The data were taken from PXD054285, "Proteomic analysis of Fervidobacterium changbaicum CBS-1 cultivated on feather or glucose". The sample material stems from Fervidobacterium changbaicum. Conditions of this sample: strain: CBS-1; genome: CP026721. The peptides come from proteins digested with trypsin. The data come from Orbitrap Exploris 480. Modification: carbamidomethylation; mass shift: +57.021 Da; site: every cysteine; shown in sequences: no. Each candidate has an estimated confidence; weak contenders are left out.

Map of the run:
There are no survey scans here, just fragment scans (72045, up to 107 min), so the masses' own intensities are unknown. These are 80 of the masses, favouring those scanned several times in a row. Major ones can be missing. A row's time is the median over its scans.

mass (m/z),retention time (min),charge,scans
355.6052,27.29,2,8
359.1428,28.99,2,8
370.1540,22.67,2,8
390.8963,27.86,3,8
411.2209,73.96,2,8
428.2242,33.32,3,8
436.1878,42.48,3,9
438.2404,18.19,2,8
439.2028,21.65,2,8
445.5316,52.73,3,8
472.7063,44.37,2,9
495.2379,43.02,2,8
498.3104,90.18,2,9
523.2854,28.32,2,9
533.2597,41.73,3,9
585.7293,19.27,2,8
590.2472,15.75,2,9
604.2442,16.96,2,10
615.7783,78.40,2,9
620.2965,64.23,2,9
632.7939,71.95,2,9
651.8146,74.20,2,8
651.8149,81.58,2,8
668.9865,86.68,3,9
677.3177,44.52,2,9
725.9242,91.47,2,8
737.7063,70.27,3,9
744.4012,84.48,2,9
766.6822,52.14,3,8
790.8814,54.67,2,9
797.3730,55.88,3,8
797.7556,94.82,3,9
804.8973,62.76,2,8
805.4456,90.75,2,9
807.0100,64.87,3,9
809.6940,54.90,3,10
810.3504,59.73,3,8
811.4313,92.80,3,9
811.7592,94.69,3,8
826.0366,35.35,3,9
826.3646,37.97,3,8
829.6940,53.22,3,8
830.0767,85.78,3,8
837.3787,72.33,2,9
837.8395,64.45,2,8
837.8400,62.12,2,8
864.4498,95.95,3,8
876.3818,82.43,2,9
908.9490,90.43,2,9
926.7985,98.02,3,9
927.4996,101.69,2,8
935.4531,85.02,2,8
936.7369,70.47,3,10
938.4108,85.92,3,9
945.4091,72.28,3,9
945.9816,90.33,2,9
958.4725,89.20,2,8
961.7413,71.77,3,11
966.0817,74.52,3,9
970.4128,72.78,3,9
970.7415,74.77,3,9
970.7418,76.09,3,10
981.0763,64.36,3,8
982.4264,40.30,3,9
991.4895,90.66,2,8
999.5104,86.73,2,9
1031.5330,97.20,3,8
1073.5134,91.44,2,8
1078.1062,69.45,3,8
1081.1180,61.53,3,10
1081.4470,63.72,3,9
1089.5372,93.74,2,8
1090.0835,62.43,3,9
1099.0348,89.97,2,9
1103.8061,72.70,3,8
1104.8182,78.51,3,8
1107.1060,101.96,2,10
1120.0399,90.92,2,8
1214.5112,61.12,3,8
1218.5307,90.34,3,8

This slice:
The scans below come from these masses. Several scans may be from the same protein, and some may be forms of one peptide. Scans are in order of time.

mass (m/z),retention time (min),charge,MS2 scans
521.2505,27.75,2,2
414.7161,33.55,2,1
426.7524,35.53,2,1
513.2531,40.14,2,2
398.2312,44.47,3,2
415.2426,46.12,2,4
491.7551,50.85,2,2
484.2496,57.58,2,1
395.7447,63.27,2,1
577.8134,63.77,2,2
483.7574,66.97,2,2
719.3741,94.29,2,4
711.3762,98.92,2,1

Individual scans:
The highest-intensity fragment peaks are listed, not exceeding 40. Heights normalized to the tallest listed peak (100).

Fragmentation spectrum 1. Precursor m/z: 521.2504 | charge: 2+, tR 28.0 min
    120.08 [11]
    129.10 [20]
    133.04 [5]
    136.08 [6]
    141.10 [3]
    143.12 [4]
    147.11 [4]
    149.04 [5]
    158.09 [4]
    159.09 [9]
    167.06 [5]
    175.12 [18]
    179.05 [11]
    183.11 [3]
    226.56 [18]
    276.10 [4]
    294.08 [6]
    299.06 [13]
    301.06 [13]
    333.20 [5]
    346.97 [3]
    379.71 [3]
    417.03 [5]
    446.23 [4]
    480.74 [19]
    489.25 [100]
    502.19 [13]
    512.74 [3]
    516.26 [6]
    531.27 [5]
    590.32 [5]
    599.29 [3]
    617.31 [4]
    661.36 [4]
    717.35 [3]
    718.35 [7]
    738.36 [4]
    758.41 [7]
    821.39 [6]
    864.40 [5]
Proposed peptides:
1) RM(+15.99)FETWR 90%
Protein: L-threonine 3-dehydrogenase (CBS1_05695, A0ABX5QUQ6)
Peak labels: 120.08 -> F immonium, 158.09 -> y1-17, 159.09 -> W immonium, 175.12 -> y1, 489.25 -> precursor-64^2+, 512.74 -> precursor-17^2+, 516.26 -> b4-64, 617.31 -> b5-64, 738.36 -> y5, 821.39 -> y6-64

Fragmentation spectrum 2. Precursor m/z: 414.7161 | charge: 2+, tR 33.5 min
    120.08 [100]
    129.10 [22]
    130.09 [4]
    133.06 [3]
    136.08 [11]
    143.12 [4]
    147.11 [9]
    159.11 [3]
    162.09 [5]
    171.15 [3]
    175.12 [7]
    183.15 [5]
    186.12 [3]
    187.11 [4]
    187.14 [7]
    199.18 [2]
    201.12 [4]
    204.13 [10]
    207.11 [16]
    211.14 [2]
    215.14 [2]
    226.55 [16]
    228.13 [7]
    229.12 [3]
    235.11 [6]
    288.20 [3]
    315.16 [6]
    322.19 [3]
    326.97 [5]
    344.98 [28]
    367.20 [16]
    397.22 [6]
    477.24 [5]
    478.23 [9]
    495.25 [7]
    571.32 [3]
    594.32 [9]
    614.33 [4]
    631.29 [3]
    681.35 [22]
Proposed peptides:
1) FSVQYGK 99%
Protein: Glycoside hydrolase family 16 protein (CBS1_00575, A0ABX5QUD9)
Peak labels: 120.08 -> F immonium, 129.10 -> y1-18, 130.09 -> y1-17, 136.08 -> Y immonium, 147.11 -> y1, 186.12 -> y2-18, 187.11 -> y2-17, 204.13 -> y2, 207.11 -> a2, 228.13 -> VQ internal, 235.11 -> b2, 315.16 -> SVQ internal, 367.20 -> y3, 477.24 -> y4-18, 478.23 -> y4-17, 495.25 -> y4, 594.32 -> y5, 681.35 -> y6

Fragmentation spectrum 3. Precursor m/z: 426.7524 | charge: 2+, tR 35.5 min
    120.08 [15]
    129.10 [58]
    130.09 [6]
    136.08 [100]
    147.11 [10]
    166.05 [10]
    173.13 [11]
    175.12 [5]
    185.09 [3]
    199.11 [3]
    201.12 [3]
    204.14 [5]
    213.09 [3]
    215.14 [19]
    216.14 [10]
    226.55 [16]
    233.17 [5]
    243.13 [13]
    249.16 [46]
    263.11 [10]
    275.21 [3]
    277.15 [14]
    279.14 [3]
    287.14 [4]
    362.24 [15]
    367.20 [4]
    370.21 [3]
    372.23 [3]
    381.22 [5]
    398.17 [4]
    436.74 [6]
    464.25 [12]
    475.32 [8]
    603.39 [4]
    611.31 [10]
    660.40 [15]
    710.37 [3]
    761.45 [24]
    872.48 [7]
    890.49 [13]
Proposed peptides:
1) IKFPYGK 99%
Protein: Glycoside hydrolase family 16 protein (CBS1_00575, A0ABX5QUD9)
Peak labels: 120.08 -> F immonium, 129.10 -> y1-18, 130.09 -> y1-17, 136.08 -> Y immonium, 147.11 -> y1, 204.14 -> y2, 367.20 -> y3, 370.21 -> y6^2+, 372.23 -> b3-17, 464.25 -> y4, 611.31 -> y5
Looks chimeric with: LYLETGGAISKK (3+, m/z 427.25): 275.21 -> y2, 277.15 -> b2, 362.24 -> y3, 475.32 -> y4, 603.39 -> y6, 660.40 -> y7, 761.45 -> y8, 890.49 -> y9

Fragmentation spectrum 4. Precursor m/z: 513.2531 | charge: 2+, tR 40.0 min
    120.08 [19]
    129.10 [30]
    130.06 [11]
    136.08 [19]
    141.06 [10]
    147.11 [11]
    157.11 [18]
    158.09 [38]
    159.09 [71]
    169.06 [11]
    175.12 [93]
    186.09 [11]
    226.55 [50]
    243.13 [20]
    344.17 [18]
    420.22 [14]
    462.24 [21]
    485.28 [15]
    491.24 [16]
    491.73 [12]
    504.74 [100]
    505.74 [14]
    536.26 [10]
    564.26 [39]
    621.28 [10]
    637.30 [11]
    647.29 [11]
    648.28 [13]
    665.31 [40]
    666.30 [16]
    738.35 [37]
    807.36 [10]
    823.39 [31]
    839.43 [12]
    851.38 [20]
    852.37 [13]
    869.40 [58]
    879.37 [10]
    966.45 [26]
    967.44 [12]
Proposed peptides:
1) RMFETWR 99%
Protein: L-threonine 3-dehydrogenase (CBS1_05695, A0ABX5QUQ6)
Peak labels: 120.08 -> F immonium, 157.11 -> y1-18, 158.09 -> y1-17, 159.09 -> W immonium, 175.12 -> y1, 344.17 -> y2-17, 462.24 -> y3, 504.74 -> precursor-17^2+, 564.26 -> b4, 647.29 -> b5-18, 648.28 -> b5-17, 665.31 -> b5, 738.35 -> y5, 823.39 -> a6, 851.38 -> b6, 852.37 -> y6-17, 869.40 -> y6

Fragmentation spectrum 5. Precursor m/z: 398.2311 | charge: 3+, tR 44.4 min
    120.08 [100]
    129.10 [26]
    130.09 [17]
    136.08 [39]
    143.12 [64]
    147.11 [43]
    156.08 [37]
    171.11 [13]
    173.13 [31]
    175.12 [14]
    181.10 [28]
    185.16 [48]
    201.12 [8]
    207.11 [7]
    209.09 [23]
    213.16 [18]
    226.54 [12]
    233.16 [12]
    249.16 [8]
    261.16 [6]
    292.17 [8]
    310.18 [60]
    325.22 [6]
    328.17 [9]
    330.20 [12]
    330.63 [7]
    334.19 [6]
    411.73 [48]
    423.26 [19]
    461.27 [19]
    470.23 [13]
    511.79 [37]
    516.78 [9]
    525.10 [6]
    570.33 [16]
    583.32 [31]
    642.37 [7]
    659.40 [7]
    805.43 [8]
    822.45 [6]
Proposed peptides:
1) GLTVYGITGRR 99%
Protein: L-threonine 3-dehydrogenase (CBS1_05695, A0ABX5QUQ6)
Peak labels: 136.08 -> Y immonium, 143.12 -> a2, 171.11 -> b2, 175.12 -> y1, 330.20 -> y6^2+, 411.73 -> y7^2+, 461.27 -> y8^2+, 511.79 -> y9^2+, 642.37 -> y6-17, 659.40 -> y6, 822.45 -> y7

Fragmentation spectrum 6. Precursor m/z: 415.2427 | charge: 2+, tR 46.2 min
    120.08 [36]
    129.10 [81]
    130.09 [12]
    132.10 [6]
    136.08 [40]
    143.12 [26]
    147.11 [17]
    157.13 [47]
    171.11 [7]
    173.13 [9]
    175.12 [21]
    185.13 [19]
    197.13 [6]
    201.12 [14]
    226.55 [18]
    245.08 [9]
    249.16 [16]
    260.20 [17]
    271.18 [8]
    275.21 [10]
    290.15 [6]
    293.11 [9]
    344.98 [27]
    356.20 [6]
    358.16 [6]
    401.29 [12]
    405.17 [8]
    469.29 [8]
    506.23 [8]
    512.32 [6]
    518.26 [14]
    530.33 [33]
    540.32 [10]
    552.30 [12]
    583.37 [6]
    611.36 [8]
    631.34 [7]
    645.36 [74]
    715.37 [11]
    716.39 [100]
Proposed peptides:
1) IADELLR 50%
2) IADEILR 50%
Protein: L-threonine 3-dehydrogenase (CBS1_05695, A0ABX5QUQ6)
Peak labels (first sequence): 157.13 -> a2, 175.12 -> y1, 185.13 -> b2, 245.08 -> DE internal, 271.18 -> y2-17, 358.16 -> DEL internal, 401.29 -> y3, 512.32 -> y4-18, 530.33 -> y4, 645.36 -> y5, 716.39 -> y6

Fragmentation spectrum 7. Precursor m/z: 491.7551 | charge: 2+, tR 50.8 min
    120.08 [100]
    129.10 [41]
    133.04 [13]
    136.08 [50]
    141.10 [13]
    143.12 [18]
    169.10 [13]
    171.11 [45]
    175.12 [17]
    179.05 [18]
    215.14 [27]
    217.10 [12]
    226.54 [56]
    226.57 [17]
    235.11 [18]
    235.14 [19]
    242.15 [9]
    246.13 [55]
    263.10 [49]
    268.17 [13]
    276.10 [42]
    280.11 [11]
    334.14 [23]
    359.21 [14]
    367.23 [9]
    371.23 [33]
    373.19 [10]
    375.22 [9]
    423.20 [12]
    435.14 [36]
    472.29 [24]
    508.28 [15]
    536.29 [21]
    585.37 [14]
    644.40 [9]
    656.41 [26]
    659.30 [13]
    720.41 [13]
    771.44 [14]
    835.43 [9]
Proposed peptides:
1) FDALITM(+15.99)R 99%
Protein: L-threonine 3-dehydrogenase (CBS1_05695, A0ABX5QUQ6)
Peak labels: 120.08 -> F immonium, 175.12 -> y1, 263.10 -> b2, 334.14 -> b3, 359.21 -> y3-64, 423.20 -> y3, 472.29 -> y4-64, 536.29 -> y4, 585.37 -> y5-64, 656.41 -> y6-64, 720.41 -> y6, 771.44 -> y7-64, 835.43 -> y7

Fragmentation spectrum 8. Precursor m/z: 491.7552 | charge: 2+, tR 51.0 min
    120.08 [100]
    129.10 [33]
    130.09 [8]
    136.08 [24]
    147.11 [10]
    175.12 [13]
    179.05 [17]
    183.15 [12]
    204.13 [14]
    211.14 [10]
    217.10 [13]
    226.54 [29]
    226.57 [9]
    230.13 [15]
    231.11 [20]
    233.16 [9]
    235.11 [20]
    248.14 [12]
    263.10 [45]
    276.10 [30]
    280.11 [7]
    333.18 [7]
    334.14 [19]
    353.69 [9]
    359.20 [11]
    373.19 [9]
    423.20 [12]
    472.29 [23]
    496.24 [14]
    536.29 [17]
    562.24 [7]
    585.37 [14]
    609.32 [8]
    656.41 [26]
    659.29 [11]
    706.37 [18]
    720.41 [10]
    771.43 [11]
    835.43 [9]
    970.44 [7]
Same precursor as scan 7 and at about the same time. Shared peaks include that scan's b2, b3, y1, y3, y4, y6 and y7.
Proposed peptides:
1) FDALITM(+15.99)R 99%
Protein: L-threonine 3-dehydrogenase (CBS1_05695, A0ABX5QUQ6)
Peak labels: 120.08 -> F immonium, 175.12 -> y1, 235.11 -> a2, 263.10 -> b2, 334.14 -> b3, 359.20 -> y3-64, 423.20 -> y3, 472.29 -> y4-64, 536.29 -> y4, 585.37 -> y5-64, 656.41 -> y6-64, 720.41 -> y6, 771.43 -> y7-64, 835.43 -> y7

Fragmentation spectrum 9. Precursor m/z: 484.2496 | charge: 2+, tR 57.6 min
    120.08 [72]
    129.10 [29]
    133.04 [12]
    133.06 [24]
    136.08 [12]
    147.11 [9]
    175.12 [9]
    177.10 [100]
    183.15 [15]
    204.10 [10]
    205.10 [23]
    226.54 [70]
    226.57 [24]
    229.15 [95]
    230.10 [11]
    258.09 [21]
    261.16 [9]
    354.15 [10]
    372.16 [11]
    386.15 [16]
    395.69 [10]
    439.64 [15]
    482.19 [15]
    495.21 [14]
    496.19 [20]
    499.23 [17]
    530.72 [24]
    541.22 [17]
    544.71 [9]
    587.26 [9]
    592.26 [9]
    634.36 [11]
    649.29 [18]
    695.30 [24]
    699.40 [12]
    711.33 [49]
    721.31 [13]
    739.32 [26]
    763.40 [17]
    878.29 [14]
Proposed peptides:
1) GFELM(+15.99)LNK 99%
Protein: L-threonine 3-dehydrogenase (CBS1_05695, A0ABX5QUQ6)
Peak labels: 120.08 -> F immonium, 129.10 -> y1-18, 147.11 -> y1, 177.10 -> a2, 205.10 -> b2, 261.16 -> y2, 634.36 -> y5, 699.40 -> y6-64, 763.40 -> y6

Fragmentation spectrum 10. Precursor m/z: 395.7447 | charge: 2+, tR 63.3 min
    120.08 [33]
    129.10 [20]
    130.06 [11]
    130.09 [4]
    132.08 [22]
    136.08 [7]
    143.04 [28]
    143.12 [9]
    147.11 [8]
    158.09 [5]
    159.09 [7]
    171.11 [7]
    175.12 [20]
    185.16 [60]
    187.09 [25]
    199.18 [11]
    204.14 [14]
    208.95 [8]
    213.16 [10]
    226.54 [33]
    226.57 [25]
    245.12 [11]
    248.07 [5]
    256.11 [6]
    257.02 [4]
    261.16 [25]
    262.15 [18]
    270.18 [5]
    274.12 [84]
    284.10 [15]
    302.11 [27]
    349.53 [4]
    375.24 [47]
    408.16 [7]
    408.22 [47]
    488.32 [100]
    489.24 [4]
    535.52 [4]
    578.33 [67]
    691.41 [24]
Proposed peptides:
1) VLGIFGGK 99%
Protein: L-threonine 3-dehydrogenase (CBS1_05695, A0ABX5QUQ6)
Peak labels: 120.08 -> F immonium, 129.10 -> y1-18, 130.09 -> y1-17, 147.11 -> y1, 185.16 -> a2, 204.14 -> y2, 213.16 -> b2, 261.16 -> y3, 270.18 -> b3, 408.22 -> y4, 578.33 -> y6, 691.41 -> y7

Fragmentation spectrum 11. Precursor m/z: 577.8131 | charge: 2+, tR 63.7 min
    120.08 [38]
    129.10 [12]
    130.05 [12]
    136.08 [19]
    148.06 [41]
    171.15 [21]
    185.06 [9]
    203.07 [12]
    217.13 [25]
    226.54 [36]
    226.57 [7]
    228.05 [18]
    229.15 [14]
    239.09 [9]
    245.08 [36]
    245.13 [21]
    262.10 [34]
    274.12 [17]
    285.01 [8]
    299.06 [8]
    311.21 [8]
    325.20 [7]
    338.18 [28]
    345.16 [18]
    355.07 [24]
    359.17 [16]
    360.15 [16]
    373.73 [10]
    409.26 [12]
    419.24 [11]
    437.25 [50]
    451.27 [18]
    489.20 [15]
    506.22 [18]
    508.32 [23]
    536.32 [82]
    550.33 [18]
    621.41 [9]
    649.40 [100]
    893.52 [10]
Proposed peptides:
1) VVTHVLPFNE 99%
Protein: L-threonine 3-dehydrogenase (CBS1_05695, A0ABX5QUQ6)
Peak labels: 120.08 -> F immonium, 130.05 -> y1-18, 148.06 -> y1, 171.15 -> a2, 217.13 -> PF-28 internal, 245.08 -> y2-17, 245.13 -> PF internal, 262.10 -> y2, 325.20 -> b6^2+, 338.18 -> VTH internal, 359.17 -> PFN internal, 373.73 -> b7^2+, 409.26 -> a4, 419.24 -> b4-18, 437.25 -> b4, 451.27 -> THVL internal, 489.20 -> y4-17, 506.22 -> y4, 508.32 -> a5, 536.32 -> b5, 621.41 -> a6, 649.40 -> b6, 893.52 -> b8

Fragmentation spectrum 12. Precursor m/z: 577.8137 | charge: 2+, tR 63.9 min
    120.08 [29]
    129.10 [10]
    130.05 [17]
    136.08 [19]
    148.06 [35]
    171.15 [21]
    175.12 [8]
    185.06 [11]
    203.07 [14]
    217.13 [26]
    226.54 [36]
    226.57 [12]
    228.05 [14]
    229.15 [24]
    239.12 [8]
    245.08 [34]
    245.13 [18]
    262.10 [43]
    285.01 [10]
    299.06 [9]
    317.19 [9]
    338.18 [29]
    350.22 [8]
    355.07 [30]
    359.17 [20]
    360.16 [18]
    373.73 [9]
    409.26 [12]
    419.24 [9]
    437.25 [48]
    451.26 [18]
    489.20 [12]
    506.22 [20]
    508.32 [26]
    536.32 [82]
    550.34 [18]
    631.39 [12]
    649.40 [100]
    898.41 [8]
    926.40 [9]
Same precursor as scan 11 and at about the same time. Shared peaks include scan 11's b4, b5, b6, b7^2+, y1, y2 and y4.
Proposed peptides:
1) VVTHVLPFNE 99%
Protein: L-threonine 3-dehydrogenase (CBS1_05695, A0ABX5QUQ6)
Peak labels: 120.08 -> F immonium, 130.05 -> y1-18, 148.06 -> y1, 171.15 -> a2, 217.13 -> PF-28 internal, 245.08 -> y2-17, 245.13 -> PF internal, 262.10 -> y2, 338.18 -> VTH internal, 350.22 -> HVL internal, 359.17 -> PFN internal, 373.73 -> b7^2+, 409.26 -> a4, 419.24 -> b4-18, 437.25 -> b4, 451.26 -> THVL internal, 489.20 -> y4-17, 506.22 -> y4, 508.32 -> a5, 536.32 -> b5, 631.39 -> b6-18, 649.40 -> b6

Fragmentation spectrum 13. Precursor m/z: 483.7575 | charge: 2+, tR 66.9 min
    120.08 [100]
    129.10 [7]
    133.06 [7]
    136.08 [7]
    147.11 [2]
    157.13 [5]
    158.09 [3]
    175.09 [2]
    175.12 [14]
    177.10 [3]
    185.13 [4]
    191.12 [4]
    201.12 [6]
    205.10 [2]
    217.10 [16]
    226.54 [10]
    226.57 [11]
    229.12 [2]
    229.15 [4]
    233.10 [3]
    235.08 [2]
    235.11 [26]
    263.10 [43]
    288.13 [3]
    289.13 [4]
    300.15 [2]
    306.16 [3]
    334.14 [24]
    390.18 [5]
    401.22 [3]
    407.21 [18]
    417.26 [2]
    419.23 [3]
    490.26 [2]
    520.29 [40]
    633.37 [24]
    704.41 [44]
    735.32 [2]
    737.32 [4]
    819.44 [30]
Compared with scan 7, the neutral mass is about 16.00 Da lighter. Shared peaks include that scan's b2, b3 and y1. Shifted by that mass: that scan's y3 to 407.21, y4 to 520.29, y6 to 704.41, y7 to 819.44.
Proposed peptides:
1) FDALITMR 99%
Protein: L-threonine 3-dehydrogenase (CBS1_05695, A0ABX5QUQ6)
Peak labels: 120.08 -> F immonium, 157.13 -> AL-28 internal, 158.09 -> y1-17, 175.12 -> y1, 185.13 -> AL internal, 205.10 -> TM-28 internal, 233.10 -> TM internal, 235.11 -> a2, 263.10 -> b2, 289.13 -> y2-17, 300.15 -> DAL internal, 306.16 -> y2, 334.14 -> b3, 390.18 -> y3-17, 401.22 -> y7-18^2+, 407.21 -> y3, 520.29 -> y4, 633.37 -> y5, 704.41 -> y6, 819.44 -> y7

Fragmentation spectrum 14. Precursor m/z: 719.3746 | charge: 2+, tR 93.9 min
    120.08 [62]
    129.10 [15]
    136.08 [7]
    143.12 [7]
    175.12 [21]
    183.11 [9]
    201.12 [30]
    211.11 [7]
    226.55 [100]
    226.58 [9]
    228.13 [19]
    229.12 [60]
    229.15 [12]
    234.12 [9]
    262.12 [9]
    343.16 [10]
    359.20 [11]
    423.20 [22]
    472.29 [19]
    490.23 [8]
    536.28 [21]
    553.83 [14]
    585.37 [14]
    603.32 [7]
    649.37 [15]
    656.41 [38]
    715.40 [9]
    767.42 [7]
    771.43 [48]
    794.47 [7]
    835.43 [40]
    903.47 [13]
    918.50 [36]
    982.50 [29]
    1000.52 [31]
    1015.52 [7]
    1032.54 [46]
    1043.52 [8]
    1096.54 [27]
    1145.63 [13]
Compared with scan 8, this peptide measures about 455.24 Da heavier. Shared peaks include that scan's y1, y3, y4 and y7.
Proposed peptides:
1) IDINFDALITM(+15.99)R 99%
Protein: L-threonine 3-dehydrogenase (CBS1_05695, A0ABX5QUQ6)
Peak labels: 120.08 -> F immonium, 175.12 -> y1, 201.12 -> a2, 211.11 -> b2-18, 229.12 -> b2, 343.16 -> DIN internal, 359.20 -> y3-64, 423.20 -> y3, 472.29 -> y4-64, 536.28 -> y4, 585.37 -> y5-64, 603.32 -> b5, 649.37 -> y5, 656.41 -> y6-64, 771.43 -> y7-64, 835.43 -> y7, 918.50 -> y8-64, 982.50 -> y8, 1032.54 -> y9-64, 1096.54 -> y9, 1145.63 -> y10-64

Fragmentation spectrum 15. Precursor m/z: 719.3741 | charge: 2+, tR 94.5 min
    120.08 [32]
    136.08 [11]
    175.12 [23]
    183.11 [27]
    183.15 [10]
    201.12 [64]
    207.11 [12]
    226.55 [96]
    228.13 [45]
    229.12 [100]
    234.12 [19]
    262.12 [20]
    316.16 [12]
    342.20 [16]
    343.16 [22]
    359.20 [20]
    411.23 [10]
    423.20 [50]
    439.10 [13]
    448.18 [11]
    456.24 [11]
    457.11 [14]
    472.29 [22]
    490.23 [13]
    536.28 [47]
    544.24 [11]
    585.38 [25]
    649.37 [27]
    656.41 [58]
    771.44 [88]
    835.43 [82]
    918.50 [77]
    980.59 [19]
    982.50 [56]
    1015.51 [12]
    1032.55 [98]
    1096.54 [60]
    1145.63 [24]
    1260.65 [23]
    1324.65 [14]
The same precursor as scan 14. Recurring here: that scan's b2, y1, y3, y4, y5, y7, y8 and y9.
Proposed peptides:
1) IDINFDALITM(+15.99)R 99%
Protein: L-threonine 3-dehydrogenase (CBS1_05695, A0ABX5QUQ6)
Peak labels: 120.08 -> F immonium, 175.12 -> y1, 201.12 -> a2, 228.13 -> IN internal, 229.12 -> b2, 234.12 -> NF-28 internal, 262.12 -> NF internal, 342.20 -> b3, 343.16 -> DIN internal, 359.20 -> y3-64, 423.20 -> y3, 448.18 -> NFDA internal, 456.24 -> b4, 472.29 -> y4-64, 490.23 -> DINF internal, 536.28 -> y4, 649.37 -> y5, 656.41 -> y6-64, 771.44 -> y7-64, 835.43 -> y7, 918.50 -> y8-64, 982.50 -> y8, 1032.55 -> y9-64, 1096.54 -> y9, 1145.63 -> y10-64, 1260.65 -> y11-64, 1324.65 -> y11

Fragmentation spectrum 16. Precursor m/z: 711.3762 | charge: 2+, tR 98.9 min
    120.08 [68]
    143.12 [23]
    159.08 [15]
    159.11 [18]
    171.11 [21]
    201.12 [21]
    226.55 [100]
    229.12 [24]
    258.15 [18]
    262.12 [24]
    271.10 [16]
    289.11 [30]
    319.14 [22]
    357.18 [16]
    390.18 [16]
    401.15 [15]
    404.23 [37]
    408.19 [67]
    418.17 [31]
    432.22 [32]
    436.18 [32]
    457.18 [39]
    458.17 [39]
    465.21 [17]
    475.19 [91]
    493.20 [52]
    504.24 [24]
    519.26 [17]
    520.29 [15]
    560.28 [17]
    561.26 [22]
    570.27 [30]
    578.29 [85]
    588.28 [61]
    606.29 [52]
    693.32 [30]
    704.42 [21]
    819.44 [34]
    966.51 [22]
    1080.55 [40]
Against scan 15, the neutral mass is about 16.00 Da lighter. Shared peaks include scan 15's b2. Moved by the same mass: scan 15's y4 to 520.29, y7 to 819.44, y8 to 966.51, y9 to 1080.55.
Proposed peptides:
1) IDINFDALITMR 99%
Protein: L-threonine 3-dehydrogenase (CBS1_05695, A0ABX5QUQ6)
Peak labels: 120.08 -> F immonium, 201.12 -> a2, 229.12 -> b2, 390.18 -> y3-17, 520.29 -> y4, 704.42 -> y6, 819.44 -> y7, 966.51 -> y8, 1080.55 -> y9

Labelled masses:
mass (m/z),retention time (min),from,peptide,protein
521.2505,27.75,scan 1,RM(+15.99)FETWR,L-threonine 3-dehydrogenase (A0ABX5QUQ6)
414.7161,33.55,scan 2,FSVQYGK,Glycoside hydrolase family 16 protein (A0ABX5QUD9)
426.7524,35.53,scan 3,IKFPYGK,Glycoside hydrolase family 16 protein (A0ABX5QUD9)
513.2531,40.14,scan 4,RMFETWR,L-threonine 3-dehydrogenase (A0ABX5QUQ6)
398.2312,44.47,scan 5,GLTVYGITGRR,L-threonine 3-dehydrogenase (A0ABX5QUQ6)
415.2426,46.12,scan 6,IADELLR (I or L uncertain),L-threonine 3-dehydrogenase (A0ABX5QUQ6)
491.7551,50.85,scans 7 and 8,FDALITM(+15.99)R,L-threonine 3-dehydrogenase (A0ABX5QUQ6)
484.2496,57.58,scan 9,GFELM(+15.99)LNK,L-threonine 3-dehydrogenase (A0ABX5QUQ6)
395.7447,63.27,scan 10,VLGIFGGK,L-threonine 3-dehydrogenase (A0ABX5QUQ6)
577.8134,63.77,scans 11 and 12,VVTHVLPFNE,L-threonine 3-dehydrogenase (A0ABX5QUQ6)
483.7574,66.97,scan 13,FDALITMR,L-threonine 3-dehydrogenase (A0ABX5QUQ6)
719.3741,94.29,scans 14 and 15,IDINFDALITM(+15.99)R,L-threonine 3-dehydrogenase (A0ABX5QUQ6)
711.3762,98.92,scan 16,IDINFDALITMR,L-threonine 3-dehydrogenase (A0ABX5QUQ6)

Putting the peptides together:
- Scans 1, 4, 5, 6, 7, 8, 9, 10, 11, 12, 13, 14, 15 and 16: 8 peptides of L-threonine 3-dehydrogenase (CBS1_05695, A0ABX5QUQ6). These scans cover residues 263-306, 315-324 and 328-335 of its 345 residues.
- Scans 2 and 3: 2 peptides of Glycoside hydrolase family 16 protein (CBS1_00575, A0ABX5QUD9). These scans cover residues 85-91 and 96-102 of its 255 residues.